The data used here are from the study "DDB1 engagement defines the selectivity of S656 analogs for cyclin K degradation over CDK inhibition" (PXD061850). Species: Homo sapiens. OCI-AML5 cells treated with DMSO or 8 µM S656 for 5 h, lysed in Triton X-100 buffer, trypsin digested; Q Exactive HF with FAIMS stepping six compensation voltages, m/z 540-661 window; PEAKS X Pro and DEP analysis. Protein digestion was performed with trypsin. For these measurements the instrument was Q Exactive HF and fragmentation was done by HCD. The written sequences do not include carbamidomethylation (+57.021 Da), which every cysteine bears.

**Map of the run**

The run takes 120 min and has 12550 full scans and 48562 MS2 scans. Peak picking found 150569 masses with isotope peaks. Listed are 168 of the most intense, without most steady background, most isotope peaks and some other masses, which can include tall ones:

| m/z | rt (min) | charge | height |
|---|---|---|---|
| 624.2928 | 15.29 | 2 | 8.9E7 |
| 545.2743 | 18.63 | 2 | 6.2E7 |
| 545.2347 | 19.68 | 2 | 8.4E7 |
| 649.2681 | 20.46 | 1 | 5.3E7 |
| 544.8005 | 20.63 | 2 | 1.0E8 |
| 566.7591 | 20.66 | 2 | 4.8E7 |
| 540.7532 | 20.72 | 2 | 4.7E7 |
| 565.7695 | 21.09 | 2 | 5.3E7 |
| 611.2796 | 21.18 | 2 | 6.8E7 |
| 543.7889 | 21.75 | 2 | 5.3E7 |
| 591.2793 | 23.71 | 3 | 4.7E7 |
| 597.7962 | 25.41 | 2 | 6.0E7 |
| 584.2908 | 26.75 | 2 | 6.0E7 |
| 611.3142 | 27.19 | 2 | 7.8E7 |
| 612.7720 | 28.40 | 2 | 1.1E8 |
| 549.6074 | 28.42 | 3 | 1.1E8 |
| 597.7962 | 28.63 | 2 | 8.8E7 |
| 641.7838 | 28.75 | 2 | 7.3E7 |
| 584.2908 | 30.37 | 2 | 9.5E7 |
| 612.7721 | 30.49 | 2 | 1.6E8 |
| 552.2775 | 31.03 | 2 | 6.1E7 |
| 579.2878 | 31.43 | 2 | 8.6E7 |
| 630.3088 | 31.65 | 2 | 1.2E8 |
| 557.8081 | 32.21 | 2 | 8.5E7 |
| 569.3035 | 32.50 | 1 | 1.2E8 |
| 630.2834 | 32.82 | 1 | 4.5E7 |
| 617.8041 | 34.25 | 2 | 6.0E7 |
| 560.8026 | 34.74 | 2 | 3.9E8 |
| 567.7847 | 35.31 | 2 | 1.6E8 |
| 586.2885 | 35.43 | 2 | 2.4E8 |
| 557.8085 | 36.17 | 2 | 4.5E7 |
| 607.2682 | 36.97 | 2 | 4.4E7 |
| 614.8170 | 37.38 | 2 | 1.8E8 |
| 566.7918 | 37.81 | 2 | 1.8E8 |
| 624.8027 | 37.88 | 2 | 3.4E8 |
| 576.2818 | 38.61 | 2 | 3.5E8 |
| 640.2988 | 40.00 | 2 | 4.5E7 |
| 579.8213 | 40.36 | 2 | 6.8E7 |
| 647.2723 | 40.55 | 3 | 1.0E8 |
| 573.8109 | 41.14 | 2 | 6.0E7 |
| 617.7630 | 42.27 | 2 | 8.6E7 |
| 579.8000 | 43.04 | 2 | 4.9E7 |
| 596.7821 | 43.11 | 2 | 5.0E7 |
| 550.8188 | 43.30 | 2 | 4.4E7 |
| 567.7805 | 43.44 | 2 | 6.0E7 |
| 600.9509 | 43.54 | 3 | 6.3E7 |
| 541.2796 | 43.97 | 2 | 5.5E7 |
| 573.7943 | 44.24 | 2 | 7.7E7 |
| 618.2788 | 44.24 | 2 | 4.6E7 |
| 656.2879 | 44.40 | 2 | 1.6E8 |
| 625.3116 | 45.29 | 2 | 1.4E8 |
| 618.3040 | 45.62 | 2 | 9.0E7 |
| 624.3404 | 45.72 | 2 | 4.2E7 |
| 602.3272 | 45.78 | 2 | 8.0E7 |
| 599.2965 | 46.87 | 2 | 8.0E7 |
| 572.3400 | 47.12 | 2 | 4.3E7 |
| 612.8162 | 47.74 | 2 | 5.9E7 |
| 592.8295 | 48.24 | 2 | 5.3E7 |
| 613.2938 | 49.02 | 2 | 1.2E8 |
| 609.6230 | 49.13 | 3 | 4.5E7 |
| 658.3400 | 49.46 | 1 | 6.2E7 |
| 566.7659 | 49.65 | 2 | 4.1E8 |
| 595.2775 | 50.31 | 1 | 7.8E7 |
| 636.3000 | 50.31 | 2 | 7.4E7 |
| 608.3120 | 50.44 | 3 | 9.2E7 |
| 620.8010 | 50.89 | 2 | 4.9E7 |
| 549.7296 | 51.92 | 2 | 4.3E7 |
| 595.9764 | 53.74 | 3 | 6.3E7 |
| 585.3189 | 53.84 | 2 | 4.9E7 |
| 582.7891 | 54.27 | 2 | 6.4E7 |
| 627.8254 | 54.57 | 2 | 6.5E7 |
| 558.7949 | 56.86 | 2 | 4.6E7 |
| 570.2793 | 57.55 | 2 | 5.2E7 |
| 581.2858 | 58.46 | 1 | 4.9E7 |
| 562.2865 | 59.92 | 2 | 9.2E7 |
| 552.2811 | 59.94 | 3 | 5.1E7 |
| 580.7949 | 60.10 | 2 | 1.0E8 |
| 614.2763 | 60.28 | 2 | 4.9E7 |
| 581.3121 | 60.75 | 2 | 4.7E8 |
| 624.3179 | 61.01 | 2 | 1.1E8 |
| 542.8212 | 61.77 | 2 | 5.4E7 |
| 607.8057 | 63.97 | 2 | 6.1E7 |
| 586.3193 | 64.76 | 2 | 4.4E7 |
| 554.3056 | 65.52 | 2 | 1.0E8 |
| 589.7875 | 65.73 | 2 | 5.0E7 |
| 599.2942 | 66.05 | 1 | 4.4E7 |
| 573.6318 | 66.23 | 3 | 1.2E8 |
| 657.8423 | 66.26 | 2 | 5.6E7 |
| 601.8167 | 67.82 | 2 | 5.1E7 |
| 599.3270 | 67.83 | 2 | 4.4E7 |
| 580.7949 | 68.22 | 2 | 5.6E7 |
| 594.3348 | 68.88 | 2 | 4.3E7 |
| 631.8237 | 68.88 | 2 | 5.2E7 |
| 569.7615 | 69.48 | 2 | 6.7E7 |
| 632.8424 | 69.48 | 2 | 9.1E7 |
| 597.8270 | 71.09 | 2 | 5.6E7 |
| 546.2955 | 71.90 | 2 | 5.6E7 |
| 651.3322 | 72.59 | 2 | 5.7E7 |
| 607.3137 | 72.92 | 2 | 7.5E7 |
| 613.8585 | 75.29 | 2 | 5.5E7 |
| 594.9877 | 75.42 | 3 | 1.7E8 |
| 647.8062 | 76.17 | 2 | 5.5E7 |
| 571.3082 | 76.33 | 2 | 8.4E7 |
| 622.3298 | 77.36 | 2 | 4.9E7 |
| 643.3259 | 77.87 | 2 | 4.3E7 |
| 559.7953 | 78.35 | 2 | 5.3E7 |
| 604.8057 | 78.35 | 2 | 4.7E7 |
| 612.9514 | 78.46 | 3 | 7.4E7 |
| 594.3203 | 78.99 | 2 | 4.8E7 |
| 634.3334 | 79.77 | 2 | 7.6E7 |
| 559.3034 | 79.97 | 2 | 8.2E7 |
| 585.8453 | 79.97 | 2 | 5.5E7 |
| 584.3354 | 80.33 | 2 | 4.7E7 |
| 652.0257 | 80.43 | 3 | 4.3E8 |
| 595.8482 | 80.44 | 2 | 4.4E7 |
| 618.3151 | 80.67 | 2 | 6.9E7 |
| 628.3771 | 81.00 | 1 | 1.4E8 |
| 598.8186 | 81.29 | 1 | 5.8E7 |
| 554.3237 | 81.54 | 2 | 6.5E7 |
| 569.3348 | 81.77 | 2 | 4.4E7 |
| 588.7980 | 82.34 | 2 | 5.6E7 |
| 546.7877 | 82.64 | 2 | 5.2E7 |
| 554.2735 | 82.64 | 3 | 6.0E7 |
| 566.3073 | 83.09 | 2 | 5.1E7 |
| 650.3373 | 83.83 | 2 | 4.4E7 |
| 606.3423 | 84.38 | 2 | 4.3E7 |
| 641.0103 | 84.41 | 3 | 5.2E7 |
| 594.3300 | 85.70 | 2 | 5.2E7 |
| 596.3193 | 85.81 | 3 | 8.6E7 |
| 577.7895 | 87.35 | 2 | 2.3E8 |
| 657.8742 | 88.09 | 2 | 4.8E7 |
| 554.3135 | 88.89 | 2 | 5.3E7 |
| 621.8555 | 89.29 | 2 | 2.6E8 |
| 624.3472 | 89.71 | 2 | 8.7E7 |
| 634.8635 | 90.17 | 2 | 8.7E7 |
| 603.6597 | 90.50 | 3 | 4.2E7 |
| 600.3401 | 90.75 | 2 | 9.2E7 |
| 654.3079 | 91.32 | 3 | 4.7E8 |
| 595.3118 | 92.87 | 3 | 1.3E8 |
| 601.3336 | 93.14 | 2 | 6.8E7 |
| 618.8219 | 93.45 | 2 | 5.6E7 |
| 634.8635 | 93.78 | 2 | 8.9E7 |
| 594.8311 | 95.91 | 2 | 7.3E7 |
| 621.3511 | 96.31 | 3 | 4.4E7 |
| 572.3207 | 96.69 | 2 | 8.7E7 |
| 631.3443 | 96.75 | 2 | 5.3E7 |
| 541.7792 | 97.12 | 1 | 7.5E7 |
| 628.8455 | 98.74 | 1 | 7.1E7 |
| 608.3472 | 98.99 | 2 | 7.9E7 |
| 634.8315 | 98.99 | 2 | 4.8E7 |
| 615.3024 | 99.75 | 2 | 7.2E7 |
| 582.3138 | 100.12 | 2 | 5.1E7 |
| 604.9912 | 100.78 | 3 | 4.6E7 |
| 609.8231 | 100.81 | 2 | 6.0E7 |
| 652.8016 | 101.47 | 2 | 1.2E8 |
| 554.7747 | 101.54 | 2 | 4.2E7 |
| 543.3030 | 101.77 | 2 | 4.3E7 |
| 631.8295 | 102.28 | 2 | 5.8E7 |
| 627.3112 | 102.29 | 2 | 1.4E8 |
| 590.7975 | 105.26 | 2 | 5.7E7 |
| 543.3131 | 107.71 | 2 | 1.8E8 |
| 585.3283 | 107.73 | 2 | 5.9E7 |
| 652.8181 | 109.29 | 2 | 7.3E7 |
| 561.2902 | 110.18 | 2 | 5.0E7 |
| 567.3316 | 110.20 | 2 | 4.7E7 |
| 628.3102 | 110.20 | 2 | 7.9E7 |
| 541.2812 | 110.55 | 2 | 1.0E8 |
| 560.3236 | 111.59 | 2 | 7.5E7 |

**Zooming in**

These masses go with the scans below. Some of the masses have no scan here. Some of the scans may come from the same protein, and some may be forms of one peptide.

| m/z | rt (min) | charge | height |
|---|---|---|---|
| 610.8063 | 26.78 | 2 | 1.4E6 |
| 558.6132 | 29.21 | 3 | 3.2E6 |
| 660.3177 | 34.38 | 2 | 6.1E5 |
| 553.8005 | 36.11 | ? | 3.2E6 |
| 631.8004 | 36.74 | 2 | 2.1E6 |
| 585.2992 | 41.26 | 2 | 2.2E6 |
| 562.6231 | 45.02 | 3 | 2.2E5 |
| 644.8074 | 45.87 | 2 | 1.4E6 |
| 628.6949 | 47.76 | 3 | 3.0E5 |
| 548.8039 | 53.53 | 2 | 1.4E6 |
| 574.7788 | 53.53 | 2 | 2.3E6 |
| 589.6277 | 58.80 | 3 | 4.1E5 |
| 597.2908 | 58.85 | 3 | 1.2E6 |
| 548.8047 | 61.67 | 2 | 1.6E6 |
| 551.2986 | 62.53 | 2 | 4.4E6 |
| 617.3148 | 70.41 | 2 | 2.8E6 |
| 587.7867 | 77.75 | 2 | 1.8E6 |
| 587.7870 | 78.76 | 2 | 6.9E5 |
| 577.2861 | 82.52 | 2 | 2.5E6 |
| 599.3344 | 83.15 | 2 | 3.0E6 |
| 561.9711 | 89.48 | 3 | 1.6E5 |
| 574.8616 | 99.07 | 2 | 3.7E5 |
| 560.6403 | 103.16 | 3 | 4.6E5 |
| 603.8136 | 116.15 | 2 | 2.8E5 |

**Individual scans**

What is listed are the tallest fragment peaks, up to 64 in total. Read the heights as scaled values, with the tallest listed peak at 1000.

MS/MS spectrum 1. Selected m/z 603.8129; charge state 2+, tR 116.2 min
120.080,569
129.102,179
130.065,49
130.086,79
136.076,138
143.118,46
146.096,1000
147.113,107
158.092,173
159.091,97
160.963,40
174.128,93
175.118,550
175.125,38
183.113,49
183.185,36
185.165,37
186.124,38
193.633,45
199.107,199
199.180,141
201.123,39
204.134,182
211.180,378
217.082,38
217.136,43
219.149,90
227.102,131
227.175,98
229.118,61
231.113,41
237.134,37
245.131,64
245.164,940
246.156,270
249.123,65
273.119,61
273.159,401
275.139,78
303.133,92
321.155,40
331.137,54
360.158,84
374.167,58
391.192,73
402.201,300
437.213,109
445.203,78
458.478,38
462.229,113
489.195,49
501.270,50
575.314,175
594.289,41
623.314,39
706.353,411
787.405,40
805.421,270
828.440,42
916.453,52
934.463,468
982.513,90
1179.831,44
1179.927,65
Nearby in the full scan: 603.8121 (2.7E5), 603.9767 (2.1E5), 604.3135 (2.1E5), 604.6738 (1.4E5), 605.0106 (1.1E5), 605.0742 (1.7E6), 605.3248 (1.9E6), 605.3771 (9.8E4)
Peak identities: 175.118 [y1 +R], 391.192 [y3 +TD], 462.229 [y4 +A], 575.314 [y5 +L], 706.353 [y6 +M], 805.421 [y7 +V], 934.463 [y8 +E], 273.159 [b2 +[Delta:H(2)C(2)]-VF], 402.201 [b3 +E], 501.270 [b4 +V], 158.092 [y1-NH3], 273.119 [y2-NH3], 374.167 [y3-NH3], 445.203 [y4-NH3], 787.405 [y7-H2O], 916.453 [y8-H2O], 245.164 [a2], 201.123 [int EV-CO], 217.082 [int TD], 217.136 [int ML-CO], 229.118 [int EV], 231.113 [int VM], 245.131 [int ML], 360.158 [int EVM], 120.080 [Imm-F]
Leading candidate: [Delta:H(2)C(2)]-VFEVMLATDR (moderate, 80%)
Protein: Protein-L-isoaspartate(D-aspartate) O-methyltransferase (PCMT1, P22061), if the peptide is right

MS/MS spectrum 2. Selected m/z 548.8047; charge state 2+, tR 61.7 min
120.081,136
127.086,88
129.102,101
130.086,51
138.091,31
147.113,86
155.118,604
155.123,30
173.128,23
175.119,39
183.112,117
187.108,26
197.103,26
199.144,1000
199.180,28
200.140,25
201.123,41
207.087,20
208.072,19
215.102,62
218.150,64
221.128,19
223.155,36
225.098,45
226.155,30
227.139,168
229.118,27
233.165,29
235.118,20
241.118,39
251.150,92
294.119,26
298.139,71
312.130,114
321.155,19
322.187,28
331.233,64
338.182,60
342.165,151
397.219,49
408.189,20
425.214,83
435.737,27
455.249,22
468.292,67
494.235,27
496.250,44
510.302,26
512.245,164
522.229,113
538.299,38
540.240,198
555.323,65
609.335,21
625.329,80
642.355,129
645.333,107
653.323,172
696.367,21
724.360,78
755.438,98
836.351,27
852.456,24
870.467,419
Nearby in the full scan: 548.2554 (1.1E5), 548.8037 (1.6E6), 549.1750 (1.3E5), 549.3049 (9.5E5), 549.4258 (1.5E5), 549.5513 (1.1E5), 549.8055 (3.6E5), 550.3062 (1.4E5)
Peak identities: 147.113 [y1 +K], 218.150 [y2 +A], 331.233 [y3 +L], 468.292 [y4 +H], 555.323 [y5 +S], 642.355 [y6 +S], 755.438 [y7 +L], 870.467 [y8 +D], 435.737 [y8++], 227.139 [b2 +[Delta:H(2)C(2)]-TV], 342.165 [b3 +D], 455.249 [b4 +L], 129.102 [y1-H2O], 130.086 [y1-NH3], 200.140 [y2-H2O], 201.123 [y2-NH3], 538.299 [y5-NH3], 625.329 [y6-NH3], 852.456 [y8-H2O], 199.144 [a2], 187.108 [int VD-CO], 197.103 [int SH-CO], 207.087 [int SH-H2O], 215.102 [int VD], 223.155 [int HL-CO], 225.098 [int SH], 229.118 [int DL], 251.150 [int HL], 294.119 [int SSH-H2O], 312.130 [int SSH], 322.187 [int HLA], 338.182 [int SHL], 425.214 [int LSSH]
Leading candidate: [Delta:H(2)C(2)]-TVDLSSHLAK (moderate, 80%)
Protein: Dolichyl-diphosphooligosaccharide--protein glycosyltransferase subunit 1 (RPN1, P04843), if the peptide is right

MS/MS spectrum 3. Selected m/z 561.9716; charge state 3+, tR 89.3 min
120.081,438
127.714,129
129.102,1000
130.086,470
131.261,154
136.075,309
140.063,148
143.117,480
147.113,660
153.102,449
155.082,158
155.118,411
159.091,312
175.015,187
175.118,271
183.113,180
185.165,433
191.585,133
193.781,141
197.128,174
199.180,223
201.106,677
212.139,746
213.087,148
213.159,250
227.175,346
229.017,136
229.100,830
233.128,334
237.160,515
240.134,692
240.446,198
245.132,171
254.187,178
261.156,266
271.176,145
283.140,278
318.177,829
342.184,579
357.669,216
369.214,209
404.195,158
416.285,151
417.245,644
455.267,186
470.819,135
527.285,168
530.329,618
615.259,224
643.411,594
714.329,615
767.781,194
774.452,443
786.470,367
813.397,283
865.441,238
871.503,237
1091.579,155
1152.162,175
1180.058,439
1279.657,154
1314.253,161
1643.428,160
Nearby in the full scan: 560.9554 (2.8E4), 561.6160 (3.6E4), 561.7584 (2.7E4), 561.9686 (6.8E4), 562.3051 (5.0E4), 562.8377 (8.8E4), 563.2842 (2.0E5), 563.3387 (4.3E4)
Peak identities: 147.113 [y1 +K], 261.156 [y2 +N], 318.177 [y3 +G], 417.245 [y4 +V], 530.329 [y5 +L], 643.411 [y6 +I], 774.452 [y7 +M], 871.503 [y8 +P], 254.187 [b2 +[Delta:H(2)C(2)]-VK], 369.214 [b3 +D], 714.329 [b6 +TED], 357.669 [b6++], 813.397 [b7 +V], 129.102 [y1-H2O], 130.086 [y1-NH3], 237.160 [b2-NH3], 342.184 [int PMI], 455.267 [int PMIL]
Leading candidate: [Delta:H(2)C(2)]-VKDTEDVPMILVGNK (strong, 85%)
Protein: Ras-related protein Rap-1A (RAP1A, P62834)

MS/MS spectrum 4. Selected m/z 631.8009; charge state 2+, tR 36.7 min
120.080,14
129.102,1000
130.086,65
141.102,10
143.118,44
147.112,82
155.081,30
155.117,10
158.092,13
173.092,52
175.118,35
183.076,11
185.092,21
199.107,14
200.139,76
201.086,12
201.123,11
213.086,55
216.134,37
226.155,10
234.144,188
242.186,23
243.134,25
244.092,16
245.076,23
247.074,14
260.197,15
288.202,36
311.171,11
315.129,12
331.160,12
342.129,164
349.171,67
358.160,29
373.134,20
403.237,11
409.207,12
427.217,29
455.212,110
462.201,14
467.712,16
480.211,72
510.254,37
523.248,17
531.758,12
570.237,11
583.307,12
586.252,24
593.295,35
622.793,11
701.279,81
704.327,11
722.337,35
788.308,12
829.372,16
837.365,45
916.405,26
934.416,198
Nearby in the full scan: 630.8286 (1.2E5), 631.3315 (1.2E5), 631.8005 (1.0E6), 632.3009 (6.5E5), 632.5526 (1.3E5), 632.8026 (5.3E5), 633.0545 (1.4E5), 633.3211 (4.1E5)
Peak identities: 147.112 [y1 +K], 234.144 [y2 +S], 349.171 [y3 +D], 480.211 [y4 +M], 593.295 [y5 +L], 722.337 [y6 +E], 837.365 [y7 +D], 934.416 [y8 +P], 467.712 [y8++], 531.758 [y9++ +K], 201.086 [b2 +EA], 129.102 [y1-H2O], 130.086 [y1-NH3], 216.134 [y2-H2O], 331.160 [y3-H2O], 462.201 [y4-H2O], 704.327 [y6-H2O], 916.405 [y8-H2O], 183.076 [b2-H2O], 311.171 [b3-H2O], 409.207 [b4-NH3], 523.248 [b5-H2O], 173.092 [a2], 622.793 [precursor-H2O++], 342.129 [int PDE], 358.160 [int DEL], 455.212 [int PDEL], 586.252 [int PDELM], 701.279 [int PDELMD]
Leading candidate: EAKPDELMDSK (very strong, 99%)
Protein: Vesicle-associated membrane protein-associated protein A (VAPA, Q9P0L0)

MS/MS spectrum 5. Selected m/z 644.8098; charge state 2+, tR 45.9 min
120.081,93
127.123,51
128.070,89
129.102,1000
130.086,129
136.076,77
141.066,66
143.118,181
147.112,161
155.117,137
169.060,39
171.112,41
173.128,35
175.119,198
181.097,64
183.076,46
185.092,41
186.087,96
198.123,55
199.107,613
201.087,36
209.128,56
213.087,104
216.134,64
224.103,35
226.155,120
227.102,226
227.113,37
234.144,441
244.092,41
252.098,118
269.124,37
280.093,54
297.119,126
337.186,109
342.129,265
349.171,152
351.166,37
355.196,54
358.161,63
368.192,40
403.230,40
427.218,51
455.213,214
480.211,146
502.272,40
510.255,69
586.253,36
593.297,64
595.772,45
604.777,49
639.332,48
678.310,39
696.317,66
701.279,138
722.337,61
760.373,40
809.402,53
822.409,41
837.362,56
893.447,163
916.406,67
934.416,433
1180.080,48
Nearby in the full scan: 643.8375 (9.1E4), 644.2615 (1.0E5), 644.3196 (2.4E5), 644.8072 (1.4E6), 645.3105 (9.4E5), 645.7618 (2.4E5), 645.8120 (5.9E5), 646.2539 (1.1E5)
Against scan 4, this peptide measures about 26.02 Da heavier. Shared peaks include scan 4's y1, y2, y3, y4, y5, y6, y7 and y8. Shifted by that mass: that scan's b2 to 227.102.
Peak identities: 147.112 [y1 +K], 234.144 [y2 +S], 349.171 [y3 +D], 480.211 [y4 +M], 593.297 [y5 +L], 722.337 [y6 +E], 837.362 [y7 +D], 934.416 [y8 +P], 227.102 [b2 +[Delta:H(2)C(2)]-EA], 355.196 [b3 +K], 696.317 [b6 +PDE], 809.402 [b7 +L], 129.102 [y1-H2O], 130.086 [y1-NH3], 216.134 [y2-H2O], 916.406 [y8-H2O], 337.186 [b3-H2O], 678.310 [b6-H2O], 128.070 [a1], 199.107 [a2], 185.092 [int PD-CO], 213.087 [int PD], 226.155 [int KP], 342.129 [int PDE], 358.161 [int DEL], 455.213 [int PDEL], 586.253 [int PDELM], 701.279 [int PDELMD]
Leading candidate: [Delta:H(2)C(2)]-EAKPDELMDSK (strong, 85%)
Protein: Vesicle-associated membrane protein-associated protein A (VAPA, Q9P0L0)

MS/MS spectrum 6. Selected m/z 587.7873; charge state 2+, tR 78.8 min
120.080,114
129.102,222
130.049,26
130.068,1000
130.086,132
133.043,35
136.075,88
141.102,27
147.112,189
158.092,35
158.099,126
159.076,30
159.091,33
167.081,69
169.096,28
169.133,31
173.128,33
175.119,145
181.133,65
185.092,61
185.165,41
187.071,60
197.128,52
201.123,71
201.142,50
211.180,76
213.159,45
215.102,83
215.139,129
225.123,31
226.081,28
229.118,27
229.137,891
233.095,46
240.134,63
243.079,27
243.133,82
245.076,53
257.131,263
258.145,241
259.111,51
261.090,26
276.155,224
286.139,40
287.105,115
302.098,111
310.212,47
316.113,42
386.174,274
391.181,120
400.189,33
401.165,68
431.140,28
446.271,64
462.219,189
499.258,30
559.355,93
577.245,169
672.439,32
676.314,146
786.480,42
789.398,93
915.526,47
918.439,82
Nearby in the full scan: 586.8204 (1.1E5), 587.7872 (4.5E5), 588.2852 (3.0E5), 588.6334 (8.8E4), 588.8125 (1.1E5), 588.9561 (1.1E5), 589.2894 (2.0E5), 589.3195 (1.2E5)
Peak identities: 147.112 [y1 +K], 276.155 [y2 +E], 391.181 [y3 +D], 462.219 [y4 +A], 577.245 [y5 +D], 676.314 [y6 +V], 789.398 [y7 +I], 918.439 [y8 +E], 257.131 [b2 +[Delta:H(2)C(2)]-VM], 386.174 [b3 +E], 499.258 [b4 +I], 129.102 [y1-H2O], 130.086 [y1-NH3], 258.145 [y2-H2O], 229.137 [a2], 159.076 [int DA-CO], 185.165 [int IV-CO], 187.071 [int DA], 213.159 [int IV], 215.102 [int VD], 215.139 [int EI-CO], 225.123 [int EI-H2O], 233.095 [int ME-CO], 243.079 [int ME-H2O], 243.133 [int EI], 245.076 [int DE], 261.090 [int ME], 286.139 [int VDA], 302.098 [int DAD], 316.113 [int ADE], 401.165 [int VDAD], 431.140 [int DADE]
Leading candidate: [Delta:H(2)C(2)]-VMEIVDADEK (strong, 90%)
Protein: FACT complex subunit SPT16 (SUPT16H, Q9Y5B9)

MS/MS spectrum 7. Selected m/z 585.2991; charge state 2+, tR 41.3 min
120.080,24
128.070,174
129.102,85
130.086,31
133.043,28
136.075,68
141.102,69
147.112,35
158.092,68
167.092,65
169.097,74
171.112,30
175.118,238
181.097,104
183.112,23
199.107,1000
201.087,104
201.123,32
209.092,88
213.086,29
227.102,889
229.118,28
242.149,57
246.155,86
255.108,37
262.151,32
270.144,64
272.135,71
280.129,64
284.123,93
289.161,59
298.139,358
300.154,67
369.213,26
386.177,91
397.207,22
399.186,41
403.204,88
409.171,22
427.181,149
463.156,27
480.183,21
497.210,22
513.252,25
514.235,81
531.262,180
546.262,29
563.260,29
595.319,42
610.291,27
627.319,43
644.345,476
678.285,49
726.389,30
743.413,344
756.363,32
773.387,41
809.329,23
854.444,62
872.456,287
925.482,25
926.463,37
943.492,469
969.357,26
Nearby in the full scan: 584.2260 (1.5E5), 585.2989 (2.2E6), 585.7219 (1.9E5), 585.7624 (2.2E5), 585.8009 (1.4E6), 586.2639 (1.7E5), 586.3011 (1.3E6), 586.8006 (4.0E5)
Peak identities: 175.118 [y1 +R], 289.161 [y2 +N], 403.204 [y3 +N], 531.262 [y4 +Q], 644.345 [y5 +L], 743.413 [y6 +V], 872.456 [y7 +E], 943.492 [y8 +A], 227.102 [b2 +[Delta:H(2)C(2)]-EA], 298.139 [b3 +A], 427.181 [b4 +E], 158.092 [y1-NH3], 272.135 [y2-NH3], 386.177 [y3-NH3], 513.252 [y4-H2O], 514.235 [y4-NH3], 627.319 [y5-NH3], 726.389 [y6-NH3], 854.444 [y7-H2O], 925.482 [y8-H2O], 926.463 [y8-NH3], 209.092 [b2-H2O], 280.129 [b3-H2O], 409.171 [b4-H2O], 128.070 [a1], 199.107 [a2], 270.144 [a3], 399.186 [a4], 201.087 [int AE], 201.123 [int EV-CO], 229.118 [int EV], 242.149 [int LQ], 300.154 [int AEV]
Leading candidate: [Delta:H(2)C(2)]-EAAEVLQNNR (strong, 90%)
Protein: NEDD8-conjugating enzyme Ubc12 (UBE2M, P61081)

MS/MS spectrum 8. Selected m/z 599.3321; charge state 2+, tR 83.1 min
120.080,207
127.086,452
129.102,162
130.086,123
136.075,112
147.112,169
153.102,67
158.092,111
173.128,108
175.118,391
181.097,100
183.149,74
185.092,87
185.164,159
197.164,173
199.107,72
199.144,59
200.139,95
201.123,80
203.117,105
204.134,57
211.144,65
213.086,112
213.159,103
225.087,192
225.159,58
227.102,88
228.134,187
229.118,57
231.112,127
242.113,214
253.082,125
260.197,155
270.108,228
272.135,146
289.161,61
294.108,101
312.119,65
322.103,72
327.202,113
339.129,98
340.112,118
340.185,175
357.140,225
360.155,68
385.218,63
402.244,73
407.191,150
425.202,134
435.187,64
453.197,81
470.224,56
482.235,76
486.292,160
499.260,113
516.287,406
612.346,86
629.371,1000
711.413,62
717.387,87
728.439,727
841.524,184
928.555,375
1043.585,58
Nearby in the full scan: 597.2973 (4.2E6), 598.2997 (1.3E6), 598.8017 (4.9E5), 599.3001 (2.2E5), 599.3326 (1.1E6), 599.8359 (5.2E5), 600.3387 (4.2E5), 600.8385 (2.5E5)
Peak identities: 175.118 [y1 +R], 289.161 [y2 +N], 402.244 [y3 +L], 516.287 [y4 +N], 629.371 [y5 +I], 728.439 [y6 +V], 841.524 [y7 +L], 928.555 [y8 +S], 1043.585 [y9 +D], 270.108 [b2 +[Delta:H(2)C(2)]-QD], 357.140 [b3 +S], 470.224 [b4 +L], 158.092 [y1-NH3], 272.135 [y2-NH3], 385.218 [y3-NH3], 499.260 [y4-NH3], 612.346 [y5-NH3], 711.413 [y6-NH3], 253.082 [b2-NH3], 339.129 [b3-H2O], 340.112 [b3-NH3], 453.197 [b4-NH3], 127.086 [a1], 242.113 [a2], 173.128 [int SL-CO], 185.164 [int LV-CO], 200.139 [int IN-CO], 201.123 [int SL], 213.159 [int LV], 228.134 [int IN], 327.202 [int VIN]
Leading candidate: [Delta:H(2)C(2)]-QDSLVINLNR (strong, 90%)
Protein: FACT complex subunit SPT16 (SUPT16H, Q9Y5B9)

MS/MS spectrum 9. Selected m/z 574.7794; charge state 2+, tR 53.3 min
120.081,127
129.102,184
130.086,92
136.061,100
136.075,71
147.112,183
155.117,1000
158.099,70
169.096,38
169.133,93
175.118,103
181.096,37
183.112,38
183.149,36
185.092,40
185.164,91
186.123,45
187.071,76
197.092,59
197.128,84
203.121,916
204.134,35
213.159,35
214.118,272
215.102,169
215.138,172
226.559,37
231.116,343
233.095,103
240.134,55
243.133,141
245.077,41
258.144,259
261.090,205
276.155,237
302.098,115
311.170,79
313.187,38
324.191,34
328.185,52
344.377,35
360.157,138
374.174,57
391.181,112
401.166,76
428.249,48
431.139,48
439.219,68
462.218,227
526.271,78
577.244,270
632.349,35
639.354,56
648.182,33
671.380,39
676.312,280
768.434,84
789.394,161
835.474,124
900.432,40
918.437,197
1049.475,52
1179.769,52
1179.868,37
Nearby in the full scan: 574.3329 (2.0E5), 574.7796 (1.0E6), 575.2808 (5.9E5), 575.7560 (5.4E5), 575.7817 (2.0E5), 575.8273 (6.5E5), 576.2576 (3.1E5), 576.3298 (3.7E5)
Compared with scan 6, the neutral mass is about 26.02 Da lighter. The peaks in common include that scan's y1, y2, y3, y4, y5, y6, y7 and y8. Shifted by that mass: that scan's b2 to 231.116, b3 to 360.157.
Peak identities: 147.112 [y1 +K], 276.155 [y2 +E], 391.181 [y3 +D], 462.218 [y4 +A], 577.244 [y5 +D], 676.312 [y6 +V], 789.394 [y7 +I], 918.437 [y8 +E], 1049.475 [y9 +M], 231.116 [b2 +VM], 360.157 [b3 +E], 129.102 [y1-H2O], 130.086 [y1-NH3], 258.144 [y2-H2O], 900.432 [y8-H2O], 203.121 [a2], 185.164 [int IV-CO], 187.071 [int DA], 213.159 [int IV], 215.102 [int VD], 215.138 [int EI-CO], 233.095 [int ME-CO], 243.133 [int EI], 245.077 [int DE], 261.090 [int ME], 302.098 [int DAD], 328.185 [int IVD], 374.174 [int MEI], 401.166 [int VDAD], 431.139 [int DADE]
Leading candidate: VMEIVDADEK (very strong, 99%)
Protein: FACT complex subunit SPT16 (SUPT16H, Q9Y5B9)
Likely also present: VNVPVIGGHAGK, charge 2, m/z 574.33; its peaks: 204.134 [y2], 214.118 [b2], 313.187 [b3], 526.271 [y6], 639.354 [y7], 835.474 [y9]

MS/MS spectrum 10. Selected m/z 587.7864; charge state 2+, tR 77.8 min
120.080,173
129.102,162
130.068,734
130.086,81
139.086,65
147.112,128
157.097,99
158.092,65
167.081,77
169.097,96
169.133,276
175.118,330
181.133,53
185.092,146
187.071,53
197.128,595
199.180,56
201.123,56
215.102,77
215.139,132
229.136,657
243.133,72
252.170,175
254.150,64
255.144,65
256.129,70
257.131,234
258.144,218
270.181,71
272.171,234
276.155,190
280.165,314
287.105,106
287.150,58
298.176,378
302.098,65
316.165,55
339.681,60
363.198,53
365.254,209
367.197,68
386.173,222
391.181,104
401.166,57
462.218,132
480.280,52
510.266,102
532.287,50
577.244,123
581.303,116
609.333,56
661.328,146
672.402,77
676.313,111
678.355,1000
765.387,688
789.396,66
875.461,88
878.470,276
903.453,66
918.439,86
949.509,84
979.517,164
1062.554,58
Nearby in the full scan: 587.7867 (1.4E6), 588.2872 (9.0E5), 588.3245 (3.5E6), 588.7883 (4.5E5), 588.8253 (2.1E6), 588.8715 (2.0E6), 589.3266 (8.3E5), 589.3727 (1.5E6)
Same precursor as scan 6. Recurring here: scan 6's y1, y2, y3, y4, y5, y6, y7 and y8.
Peak identities: 147.112 [y1 +K], 276.155 [y2 +E], 391.181 [y3 +D], 462.218 [y4 +A], 577.244 [y5 +D], 676.313 [y6 +V], 789.396 [y7 +I], 918.439 [y8 +E], 257.131 [b2 +[Delta:H(2)C(2)]-VM], 386.173 [b3 +E], 129.102 [y1-H2O], 130.086 [y1-NH3], 258.144 [y2-H2O], 229.136 [a2], 302.098 [int DAD], 401.166 [int VDAD]
Leading candidate: [Delta:H(2)C(2)]-VMEIVDADEK (strong, 90%)
Protein: FACT complex subunit SPT16 (SUPT16H, Q9Y5B9)

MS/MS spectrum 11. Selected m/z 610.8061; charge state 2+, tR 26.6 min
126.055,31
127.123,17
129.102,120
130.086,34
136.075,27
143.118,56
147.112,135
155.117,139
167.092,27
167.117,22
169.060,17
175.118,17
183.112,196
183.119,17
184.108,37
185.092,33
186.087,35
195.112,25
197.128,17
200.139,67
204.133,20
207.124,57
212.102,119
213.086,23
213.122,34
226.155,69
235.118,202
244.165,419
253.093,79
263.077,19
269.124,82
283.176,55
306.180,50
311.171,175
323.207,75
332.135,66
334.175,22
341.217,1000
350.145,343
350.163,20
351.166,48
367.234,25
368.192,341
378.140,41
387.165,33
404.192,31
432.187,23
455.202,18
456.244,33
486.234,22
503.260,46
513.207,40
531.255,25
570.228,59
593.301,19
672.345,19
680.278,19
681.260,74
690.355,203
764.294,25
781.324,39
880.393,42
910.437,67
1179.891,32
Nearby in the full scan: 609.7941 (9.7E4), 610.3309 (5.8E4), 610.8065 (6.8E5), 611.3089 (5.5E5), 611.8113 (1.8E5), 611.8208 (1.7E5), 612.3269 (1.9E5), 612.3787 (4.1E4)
Peak identities: 147.112 [y1 +K], 244.165 [y2 +P], 341.217 [y3 +P], 456.244 [y4 +D], 593.301 [y5 +H], 690.355 [y6 +P], 910.437 [y8 +GY], 183.112 [b2 +[Delta:H(2)C(2)]-VG], 311.171 [b3 +Q], 368.192 [b4 +G], 531.255 [b5 +Y], 880.393 [b8 +PHD], 129.102 [y1-H2O], 130.086 [y1-NH3], 226.155 [y2-H2O], 323.207 [y3-H2O], 672.345 [y6-H2O], 351.166 [b4-NH3], 432.187 [b8-NH3++], 155.117 [a2], 283.176 [a3], 503.260 [a5], 167.117 [int PP-CO], 185.092 [int DP-CO], 186.087 [int GQ], 195.112 [int PP], 207.124 [int PH-CO], 213.086 [int DP], 235.118 [int PH], 253.093 [int HD], 350.145 [int PHD], 455.202 [int GYPH], 513.207 [int YPHD], 136.075 [Imm-Y]
Leading candidate: [Delta:H(2)C(2)]-VGQGYPHDPPK (strong, 90%)
Protein: NEDD8-conjugating enzyme Ubc12 (UBE2M, P61081)

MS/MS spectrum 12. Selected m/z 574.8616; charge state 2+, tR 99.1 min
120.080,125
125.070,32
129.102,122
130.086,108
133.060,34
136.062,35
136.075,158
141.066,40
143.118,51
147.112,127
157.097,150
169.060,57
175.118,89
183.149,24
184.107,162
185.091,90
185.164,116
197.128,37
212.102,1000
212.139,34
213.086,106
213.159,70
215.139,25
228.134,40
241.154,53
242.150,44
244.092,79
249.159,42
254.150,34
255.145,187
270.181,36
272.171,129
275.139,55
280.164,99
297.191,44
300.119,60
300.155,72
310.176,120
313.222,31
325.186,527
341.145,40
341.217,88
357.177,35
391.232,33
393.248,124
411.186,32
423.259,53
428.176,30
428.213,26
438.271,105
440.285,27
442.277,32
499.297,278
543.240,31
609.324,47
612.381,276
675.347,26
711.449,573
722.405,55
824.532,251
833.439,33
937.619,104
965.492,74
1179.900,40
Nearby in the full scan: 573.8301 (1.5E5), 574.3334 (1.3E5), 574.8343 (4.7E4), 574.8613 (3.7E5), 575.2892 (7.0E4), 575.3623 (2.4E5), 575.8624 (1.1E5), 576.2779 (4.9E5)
Peak identities: 175.118 [y1 +R], 272.171 [y2 +P], 442.277 [y4 +AV], 499.297 [y5 +G], 612.381 [y6 +L], 711.449 [y7 +V], 824.532 [y8 +I], 937.619 [y9 +L], 212.102 [b2 +[Delta:H(2)C(2)]-AN], 325.186 [b3 +L], 438.271 [b4 +I], 255.145 [y2-NH3], 184.107 [a2], 297.191 [a3], 185.164 [int IV-CO], 197.128 [int VP], 213.159 [int IV], 228.134 [int NL], 242.150 [int LGA], 270.181 [int VLG], 341.217 [int NLI], 440.285 [int NLIV]
Leading candidate: [Delta:H(2)C(2)]-ANLIVLGAVPR (strong, 85%)
Protein: Armadillo repeat-containing protein 8 (ARMC8, Q8IUR7)

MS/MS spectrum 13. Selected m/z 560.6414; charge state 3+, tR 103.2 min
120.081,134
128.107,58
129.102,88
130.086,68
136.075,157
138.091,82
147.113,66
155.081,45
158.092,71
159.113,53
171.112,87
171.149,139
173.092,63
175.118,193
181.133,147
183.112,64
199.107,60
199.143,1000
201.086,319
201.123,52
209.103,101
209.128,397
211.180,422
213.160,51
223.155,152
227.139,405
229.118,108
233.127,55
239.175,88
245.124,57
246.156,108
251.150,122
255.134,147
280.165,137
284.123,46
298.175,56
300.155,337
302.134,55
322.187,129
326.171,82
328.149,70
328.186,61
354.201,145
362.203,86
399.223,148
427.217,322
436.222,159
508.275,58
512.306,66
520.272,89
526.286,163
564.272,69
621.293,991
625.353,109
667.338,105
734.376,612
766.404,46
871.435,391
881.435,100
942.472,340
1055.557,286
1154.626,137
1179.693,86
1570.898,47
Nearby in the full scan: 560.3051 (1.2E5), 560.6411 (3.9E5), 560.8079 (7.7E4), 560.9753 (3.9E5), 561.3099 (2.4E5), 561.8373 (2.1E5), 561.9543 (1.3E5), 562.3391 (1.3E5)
Peak identities: 175.118 [y1 +R], 564.272 [y6], 621.293 [y7 +G], 734.376 [y8 +L], 871.435 [y9 +H], 436.222 [y9++], 942.472 [y10 +A], 1055.557 [y11 +L], 1154.626 [y12 +V], 227.139 [b2 +[Delta:H(2)C(2)]-VT], 298.175 [b3 +A], 427.217 [b4 +E], 526.286 [b5 +V], 625.353 [b6 +V], 158.092 [y1-NH3], 245.124 [y2-NH3], 209.128 [b2-H2O], 280.165 [b3-H2O], 508.275 [b5-H2O], 199.143 [a2], 399.223 [a4], 155.081 [int TA-H2O], 171.112 [int LG], 173.092 [int TA], 201.086 [int AE], 201.123 [int EV-CO], 209.103 [int AH], 213.160 [int VL], 223.155 [int HL-CO], 229.118 [int EV], 251.150 [int HL], 284.123 [int TAE-H2O], 300.155 [int AEV], 302.134 [int TAE], 322.187 [int LAH], 328.186 [int EVV]
Leading candidate: [Delta:H(2)C(2)]-VTAEVVLAHLGGGSTSR (moderate, 80%)
Protein: Dolichyl-diphosphooligosaccharide--protein glycosyltransferase subunit 1 (RPN1, P04843), if the peptide is right

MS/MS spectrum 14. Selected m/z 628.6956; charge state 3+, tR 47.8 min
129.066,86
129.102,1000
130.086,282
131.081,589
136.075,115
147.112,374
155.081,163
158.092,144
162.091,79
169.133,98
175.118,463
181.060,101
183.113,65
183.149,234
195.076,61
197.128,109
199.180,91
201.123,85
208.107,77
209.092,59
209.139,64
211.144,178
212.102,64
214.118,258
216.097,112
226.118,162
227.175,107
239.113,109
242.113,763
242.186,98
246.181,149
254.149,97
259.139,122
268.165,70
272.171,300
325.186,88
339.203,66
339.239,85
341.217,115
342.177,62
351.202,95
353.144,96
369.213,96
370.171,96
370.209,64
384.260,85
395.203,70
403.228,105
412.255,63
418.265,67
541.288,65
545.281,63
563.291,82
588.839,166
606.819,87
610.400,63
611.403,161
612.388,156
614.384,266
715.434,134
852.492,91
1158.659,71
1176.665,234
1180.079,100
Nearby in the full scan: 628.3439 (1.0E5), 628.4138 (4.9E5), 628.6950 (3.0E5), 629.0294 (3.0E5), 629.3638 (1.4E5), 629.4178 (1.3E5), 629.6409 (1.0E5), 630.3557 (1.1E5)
Peak identities: 147.112 [y1 +K], 246.181 [y2 +V], 418.265 [y4 +AT], 614.384 [y6 +PV], 715.434 [y7 +T], 852.492 [y8 +H], 1176.665 [y11 +PQV], 588.839 [y11++], 242.113 [b2 +[Delta:H(2)C(2)]-SQ], 370.171 [b3 +Q], 403.228 [b7++], 129.102 [y1-H2O], 130.086 [y1-NH3], 201.123 [y4-NH3++], 1158.659 [y11-H2O], 353.144 [b3-NH3], 214.118 [a2], 342.177 [a3], 268.165 [int PVA], 325.186 [int PQV], 339.203 [int QPL], 339.239 [int PLK], 369.213 [int TPVA], 563.291 [int PQVHT]
Leading candidate: [Delta:H(2)C(2)]-SQQPLKPQVHTPVATVK (strong, 85%)
Protein: SCY1-like protein 2 (SCYL2, Q6P3W7)

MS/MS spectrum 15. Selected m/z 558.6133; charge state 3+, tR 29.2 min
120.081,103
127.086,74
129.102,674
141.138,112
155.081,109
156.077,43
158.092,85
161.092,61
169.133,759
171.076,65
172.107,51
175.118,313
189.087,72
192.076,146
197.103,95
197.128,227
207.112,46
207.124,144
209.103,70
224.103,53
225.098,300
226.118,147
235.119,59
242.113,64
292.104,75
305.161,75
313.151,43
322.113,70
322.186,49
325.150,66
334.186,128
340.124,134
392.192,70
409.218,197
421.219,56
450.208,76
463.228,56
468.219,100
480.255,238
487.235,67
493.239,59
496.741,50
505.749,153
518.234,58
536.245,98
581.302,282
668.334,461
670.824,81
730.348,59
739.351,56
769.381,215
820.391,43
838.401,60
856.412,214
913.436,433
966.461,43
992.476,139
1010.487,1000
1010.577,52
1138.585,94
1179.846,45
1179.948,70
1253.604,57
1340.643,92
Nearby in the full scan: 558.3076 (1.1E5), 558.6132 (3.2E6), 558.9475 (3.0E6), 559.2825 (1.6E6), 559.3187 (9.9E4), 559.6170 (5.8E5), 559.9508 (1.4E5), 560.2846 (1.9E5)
Peak identities: 175.118 [y1 +R], 322.186 [y2 +F], 409.218 [y3 +S], 480.255 [y4 +A], 581.302 [y5 +T], 668.334 [y6 +S], 769.381 [y7 +T], 856.412 [y8 +S], 913.436 [y9 +G], 1010.487 [y10 +P], 505.749 [y10++], 1138.585 [y11 +K], 1253.604 [y12 +D], 1340.643 [y13 +S], 670.824 [y13++], 739.351 [y14++ +H], 493.239 [y14+++], 197.128 [b2 +[Delta:H(2)C(2)]-VA], 334.186 [b3 +H], 421.219 [b4 +S], 536.245 [b5 +D], 158.092 [y1-NH3], 305.161 [y2-NH3], 392.192 [y3-NH3], 463.228 [y4-NH3], 838.401 [y8-H2O], 992.476 [y10-H2O], 496.741 [y10-H2O++], 730.348 [y14-H2O++], 518.234 [b5-H2O], 169.133 [a2], 127.086 [int PG-CO], 155.081 [int PG], 161.092 [int ST-CO], 171.076 [int ST-H2O], 189.087 [int ST], 197.103 [int HS-CO], 209.103 [int AH], 224.103 [int PGS-H2O], 225.098 [int HS], 242.113 [int PGS], 322.113 [int HSD-H2O], 340.124 [int HSD], 468.219 [int HSDK], 120.081 [Imm-F]
Leading candidate: [Delta:H(2)C(2)]-VAHSDKPGSTSTASFR (strong, 90%)
Protein: Vesicle-associated membrane protein-associated protein A (VAPA, Q9P0L0)

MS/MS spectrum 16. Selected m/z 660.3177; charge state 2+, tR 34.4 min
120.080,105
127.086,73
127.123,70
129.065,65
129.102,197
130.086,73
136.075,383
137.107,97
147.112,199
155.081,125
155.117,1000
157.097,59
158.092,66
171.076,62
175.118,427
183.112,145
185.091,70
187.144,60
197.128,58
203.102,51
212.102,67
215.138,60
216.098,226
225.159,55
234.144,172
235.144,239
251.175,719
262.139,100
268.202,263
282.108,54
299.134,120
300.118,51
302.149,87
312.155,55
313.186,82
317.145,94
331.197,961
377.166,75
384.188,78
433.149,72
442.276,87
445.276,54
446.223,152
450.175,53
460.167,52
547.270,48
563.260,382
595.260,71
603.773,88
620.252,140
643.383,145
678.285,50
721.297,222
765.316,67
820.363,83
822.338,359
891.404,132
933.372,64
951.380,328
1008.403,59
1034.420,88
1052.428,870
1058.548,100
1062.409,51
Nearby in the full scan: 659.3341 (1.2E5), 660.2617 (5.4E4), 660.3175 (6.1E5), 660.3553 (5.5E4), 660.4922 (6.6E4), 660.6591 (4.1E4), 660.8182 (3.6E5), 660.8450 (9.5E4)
Peak identities: 175.118 [y1 +R], 450.175 [y3 +CD], 563.260 [y4 +L], 678.285 [y5 +D], 765.316 [y6 +S], 822.338 [y7 +G], 951.380 [y8 +E], 1052.428 [y9 +T], 268.202 [b2 +[Delta:H(2)C(2)]-LK], 158.092 [y1-NH3], 433.149 [y3-NH3], 933.372 [y8-H2O], 1034.420 [y9-H2O], 251.175 [b2-NH3]
Leading candidate: [Delta:H(2)C(2)]-LKTEGSDLCDR (weak, 45%)
Protein: Dolichyl-diphosphooligosaccharide--protein glycosyltransferase subunit 1 (RPN1, P04843), if the peptide is right

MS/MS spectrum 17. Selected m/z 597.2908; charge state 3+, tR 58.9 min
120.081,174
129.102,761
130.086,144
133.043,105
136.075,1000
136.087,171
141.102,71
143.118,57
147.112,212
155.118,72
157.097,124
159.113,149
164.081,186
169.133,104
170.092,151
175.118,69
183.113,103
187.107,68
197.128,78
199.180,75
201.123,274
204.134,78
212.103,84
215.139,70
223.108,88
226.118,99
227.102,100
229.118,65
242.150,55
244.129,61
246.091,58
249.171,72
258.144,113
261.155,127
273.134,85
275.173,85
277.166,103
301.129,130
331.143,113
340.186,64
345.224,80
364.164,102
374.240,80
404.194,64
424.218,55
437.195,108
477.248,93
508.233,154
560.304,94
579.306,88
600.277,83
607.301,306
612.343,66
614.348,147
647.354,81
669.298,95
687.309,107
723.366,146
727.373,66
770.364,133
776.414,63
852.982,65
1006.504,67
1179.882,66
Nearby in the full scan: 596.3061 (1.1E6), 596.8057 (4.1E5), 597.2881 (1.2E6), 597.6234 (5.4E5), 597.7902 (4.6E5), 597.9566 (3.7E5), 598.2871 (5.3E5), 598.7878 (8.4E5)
Peak identities: 147.112 [y1 +K], 275.173 [y2 +Q], 612.343 [y5 +SLH], 727.373 [y6 +D], 301.129 [b2 +HY], 600.277 [b5 +EGL], 687.309 [b6 +S], 129.102 [y1-H2O], 130.086 [y1-NH3], 258.144 [y2-NH3], 669.298 [b6-H2O], 273.134 [a2], 136.075 [Imm-Y]
Leading candidate: HYEGLSYNVDSLHQK (very strong, 99%)
Protein: Disintegrin and metalloproteinase domain-containing protein 10 (ADAM10, O14672)

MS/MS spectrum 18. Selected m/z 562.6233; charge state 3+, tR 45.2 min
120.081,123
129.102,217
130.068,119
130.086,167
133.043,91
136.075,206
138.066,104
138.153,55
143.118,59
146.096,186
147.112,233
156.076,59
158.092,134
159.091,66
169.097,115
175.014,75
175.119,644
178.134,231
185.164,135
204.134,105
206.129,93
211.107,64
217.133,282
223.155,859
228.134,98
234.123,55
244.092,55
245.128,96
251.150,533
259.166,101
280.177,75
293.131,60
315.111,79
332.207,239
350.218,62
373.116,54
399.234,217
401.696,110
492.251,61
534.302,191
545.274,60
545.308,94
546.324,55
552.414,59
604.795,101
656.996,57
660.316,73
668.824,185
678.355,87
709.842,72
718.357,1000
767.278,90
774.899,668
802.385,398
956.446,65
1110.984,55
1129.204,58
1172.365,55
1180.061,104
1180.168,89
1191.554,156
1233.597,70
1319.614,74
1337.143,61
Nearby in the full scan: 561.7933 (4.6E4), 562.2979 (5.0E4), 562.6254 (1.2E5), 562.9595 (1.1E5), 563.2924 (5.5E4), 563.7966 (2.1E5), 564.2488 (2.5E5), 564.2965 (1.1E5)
Peak identities: 175.119 [y1 +R], 545.308 [y5], 802.385 [y7 +PC], 401.696 [y7++], 604.795 [y10++ +SYR], 668.824 [y11++ +Q], 718.357 [y12++ +V], 774.899 [y13++ +L], 251.150 [b2 +HL], 350.218 [b3 +V], 158.092 [y1-NH3], 399.234 [y3-H2O], 1191.554 [y10-NH3], 1319.614 [y11-NH3], 660.316 [y11-NH3++], 709.842 [y12-NH3++], 332.207 [b3-H2O], 223.155 [a2], 228.134 [int VQ], 315.111 [int PCG], 133.043 [Imm-C(cam)], 136.075 [Imm-Y]
Leading candidate: HLVQSYRPCGALER (very strong, 99%)
Protein: Zinc finger protein Gfi-1 (GFI1, Q99684)

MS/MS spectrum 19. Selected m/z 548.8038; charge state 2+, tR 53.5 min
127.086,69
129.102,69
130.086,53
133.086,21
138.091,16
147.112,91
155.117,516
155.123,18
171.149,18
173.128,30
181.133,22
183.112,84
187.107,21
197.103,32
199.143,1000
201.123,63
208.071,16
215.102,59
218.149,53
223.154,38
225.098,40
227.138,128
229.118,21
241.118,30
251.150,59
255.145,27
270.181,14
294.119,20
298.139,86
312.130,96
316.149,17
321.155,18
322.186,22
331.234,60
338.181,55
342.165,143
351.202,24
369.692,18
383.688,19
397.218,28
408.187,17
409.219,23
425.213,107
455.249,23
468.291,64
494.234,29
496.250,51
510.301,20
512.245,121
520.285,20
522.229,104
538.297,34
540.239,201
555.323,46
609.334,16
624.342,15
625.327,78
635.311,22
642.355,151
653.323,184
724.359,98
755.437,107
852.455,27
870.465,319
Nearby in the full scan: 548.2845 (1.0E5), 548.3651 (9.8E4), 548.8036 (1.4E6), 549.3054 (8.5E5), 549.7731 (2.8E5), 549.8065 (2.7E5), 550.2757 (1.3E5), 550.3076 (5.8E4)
Peak identities: 147.112 [y1 +K], 218.149 [y2 +A], 331.234 [y3 +L], 468.291 [y4 +H], 555.323 [y5 +S], 642.355 [y6 +S], 755.437 [y7 +L], 870.465 [y8 +D], 227.138 [b2 +[Delta:H(2)C(2)]-TV], 342.165 [b3 +D], 455.249 [b4 +L], 383.688 [b7++ +SSH], 129.102 [y1-H2O], 130.086 [y1-NH3], 201.123 [y2-NH3], 538.297 [y5-NH3], 624.342 [y6-H2O], 625.327 [y6-NH3], 852.455 [y8-H2O], 199.143 [a2], 187.107 [int VD-CO], 197.103 [int SH-CO], 215.102 [int VD], 223.154 [int HL-CO], 225.098 [int SH], 229.118 [int DL], 251.150 [int HL], 294.119 [int SSH-H2O], 298.139 [int DLS-H2O], 312.130 [int SSH], 316.149 [int DLS], 322.186 [int HLA], 338.181 [int SHL], 409.219 [int SHLA], 425.213 [int LSSH]
Leading candidate: [Delta:H(2)C(2)]-TVDLSSHLAK (strong, 85%)
Protein: Dolichyl-diphosphooligosaccharide--protein glycosyltransferase subunit 1 (RPN1, P04843)

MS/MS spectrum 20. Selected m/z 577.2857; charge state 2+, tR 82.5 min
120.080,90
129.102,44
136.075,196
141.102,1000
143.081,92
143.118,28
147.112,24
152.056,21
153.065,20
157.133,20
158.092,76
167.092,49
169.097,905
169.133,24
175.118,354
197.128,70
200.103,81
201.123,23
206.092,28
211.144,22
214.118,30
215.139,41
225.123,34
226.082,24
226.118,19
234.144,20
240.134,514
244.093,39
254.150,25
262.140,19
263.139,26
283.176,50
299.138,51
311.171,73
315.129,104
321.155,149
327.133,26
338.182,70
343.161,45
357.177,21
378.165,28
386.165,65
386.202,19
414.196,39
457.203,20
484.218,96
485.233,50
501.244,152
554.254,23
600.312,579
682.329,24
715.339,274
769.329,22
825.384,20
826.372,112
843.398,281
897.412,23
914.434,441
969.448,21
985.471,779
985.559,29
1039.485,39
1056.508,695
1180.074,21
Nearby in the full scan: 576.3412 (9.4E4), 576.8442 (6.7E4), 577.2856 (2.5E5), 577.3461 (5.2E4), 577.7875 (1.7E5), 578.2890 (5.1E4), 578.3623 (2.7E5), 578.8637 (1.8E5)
Peak identities: 175.118 [y1 +R], 338.182 [y2 +Y], 501.244 [y3 +Y], 600.312 [y4 +V], 715.339 [y5 +D], 843.398 [y6 +Q], 914.434 [y7 +A], 985.471 [y8 +A], 1056.508 [y9 +A], 169.097 [b2 +PA], 240.134 [b3 +A], 311.171 [b4 +A], 554.254 [b6 +QD], 158.092 [y1-NH3], 321.155 [y2-NH3], 484.218 [y3-NH3], 825.384 [y6-H2O], 826.372 [y6-NH3], 897.412 [y7-NH3], 1039.485 [y9-NH3], 141.102 [a2], 283.176 [a4], 143.081 [int AA], 200.103 [int AQ], 214.118 [int AAA], 244.093 [int QD], 263.139 [int VY], 299.138 [int YY-CO], 315.129 [int AQD], 327.133 [int YY], 343.161 [int QDV], 378.165 [int DVY], 386.165 [int AAQD], 414.196 [int AQDV], 136.075 [Imm-Y]
Leading candidate: PAAAQDVYYR (very strong, 99%)
Protein: Dolichyl-diphosphooligosaccharide--protein glycosyltransferase subunit 1 (RPN1, P04843)

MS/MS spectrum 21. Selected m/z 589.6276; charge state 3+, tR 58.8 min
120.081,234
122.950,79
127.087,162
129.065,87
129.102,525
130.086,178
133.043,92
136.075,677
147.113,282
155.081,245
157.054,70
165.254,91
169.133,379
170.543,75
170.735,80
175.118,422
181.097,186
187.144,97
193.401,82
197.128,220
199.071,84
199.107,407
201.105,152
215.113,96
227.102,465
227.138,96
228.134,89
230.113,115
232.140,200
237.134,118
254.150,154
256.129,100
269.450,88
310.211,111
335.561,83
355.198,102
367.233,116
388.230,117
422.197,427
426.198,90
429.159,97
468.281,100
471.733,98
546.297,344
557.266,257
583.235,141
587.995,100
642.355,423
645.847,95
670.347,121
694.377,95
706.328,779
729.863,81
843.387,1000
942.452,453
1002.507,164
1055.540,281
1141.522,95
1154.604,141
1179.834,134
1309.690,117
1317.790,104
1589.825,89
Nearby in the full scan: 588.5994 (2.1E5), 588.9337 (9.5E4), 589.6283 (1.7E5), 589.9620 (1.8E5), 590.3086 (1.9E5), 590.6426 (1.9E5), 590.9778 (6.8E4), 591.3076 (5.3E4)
Peak identities: 175.118 [y1 +R], 232.140 [y2 +G], 388.230 [y4 +GV], 546.297 [y6 +SA], 706.328 [y7 +C], 843.387 [y8 +H], 422.197 [y8++], 942.452 [y9 +V], 471.733 [y9++], 1055.540 [y10 +L], 1154.604 [y11 +V], 215.113 [y2-NH3], 201.105 [a2], 228.134 [int AGV], 254.150 [int GPV], 256.129 [int TGP], 310.211 [int PVL], 355.198 [int TGPV], 367.233 [int GPVL], 133.043 [Imm-C(cam)]
Leading candidate: MPETGPVLVHCSAGVGR (very strong, 99%)
Protein: Receptor-type tyrosine-protein phosphatase gamma (PTPRG, P23470)

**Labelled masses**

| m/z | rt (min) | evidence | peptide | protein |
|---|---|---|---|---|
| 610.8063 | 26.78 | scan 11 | [Delta:H(2)C(2)]-VGQGYPHDPPK | UBE2M |
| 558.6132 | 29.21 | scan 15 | [Delta:H(2)C(2)]-VAHSDKPGSTSTASFR | VAPA |
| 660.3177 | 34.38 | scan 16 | [Delta:H(2)C(2)]-LKTEGSDLCDR (only a guess) | RPN1, if the peptide is right |
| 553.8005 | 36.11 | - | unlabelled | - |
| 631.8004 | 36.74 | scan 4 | EAKPDELMDSK | VAPA |
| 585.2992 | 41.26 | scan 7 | [Delta:H(2)C(2)]-EAAEVLQNNR | UBE2M |
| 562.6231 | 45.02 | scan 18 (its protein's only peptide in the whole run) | HLVQSYRPCGALER | GFI1 (rests on one peptide) |
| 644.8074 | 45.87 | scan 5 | [Delta:H(2)C(2)]-EAKPDELMDSK | VAPA |
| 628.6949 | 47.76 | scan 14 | [Delta:H(2)C(2)]-SQQPLKPQVHTPVATVK | SCYL2 |
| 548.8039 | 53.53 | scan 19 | [Delta:H(2)C(2)]-TVDLSSHLAK | RPN1 |
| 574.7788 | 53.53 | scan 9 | VMEIVDADEK | SUPT16H |
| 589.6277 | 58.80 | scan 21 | MPETGPVLVHCSAGVGR | PTPRG |
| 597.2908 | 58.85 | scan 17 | HYEGLSYNVDSLHQK | ADAM10 |
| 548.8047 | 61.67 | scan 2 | [Delta:H(2)C(2)]-TVDLSSHLAK (uncertain) | RPN1, if the peptide is right |
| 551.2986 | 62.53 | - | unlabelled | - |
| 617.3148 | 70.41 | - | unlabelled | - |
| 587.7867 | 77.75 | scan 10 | [Delta:H(2)C(2)]-VMEIVDADEK | SUPT16H |
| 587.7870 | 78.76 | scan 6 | [Delta:H(2)C(2)]-VMEIVDADEK | SUPT16H |
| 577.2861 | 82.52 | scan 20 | PAAAQDVYYR | RPN1 |
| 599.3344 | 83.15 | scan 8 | [Delta:H(2)C(2)]-QDSLVINLNR | SUPT16H |
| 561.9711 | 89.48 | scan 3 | [Delta:H(2)C(2)]-VKDTEDVPMILVGNK | RAP1A |
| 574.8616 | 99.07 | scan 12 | [Delta:H(2)C(2)]-ANLIVLGAVPR | ARMC8 |
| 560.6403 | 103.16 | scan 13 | [Delta:H(2)C(2)]-VTAEVVLAHLGGGSTSR (uncertain) | RPN1, if the peptide is right |
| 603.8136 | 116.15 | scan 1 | [Delta:H(2)C(2)]-VFEVMLATDR (uncertain) | PCMT1, if the peptide is right |

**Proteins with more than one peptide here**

- Scans 4, 5 and 15: 2 peptides of Vesicle-associated membrane protein-associated protein A (VAPA, Q9P0L0). These scans cover residues 115-125 and 206-221 of its 249 residues.
- Scans 6, 8, 9 and 10: 2 peptides of FACT complex subunit SPT16 (SUPT16H, Q9Y5B9). These scans cover residues 202-211 and 648-657 of its 1047 residues.
- Scans 7 and 11: 2 peptides of NEDD8-conjugating enzyme Ubc12 (UBE2M, P61081). These scans cover residues 82-92 and 148-157 of its 183 residues.
- Scans 19 and 20: 2 peptides of Dolichyl-diphosphooligosaccharide--protein glycosyltransferase subunit 1 (RPN1, P04843). These scans cover residues 39-48 and 285-294 of its 607 residues. Scans 2, 13 and 16 may belong here too.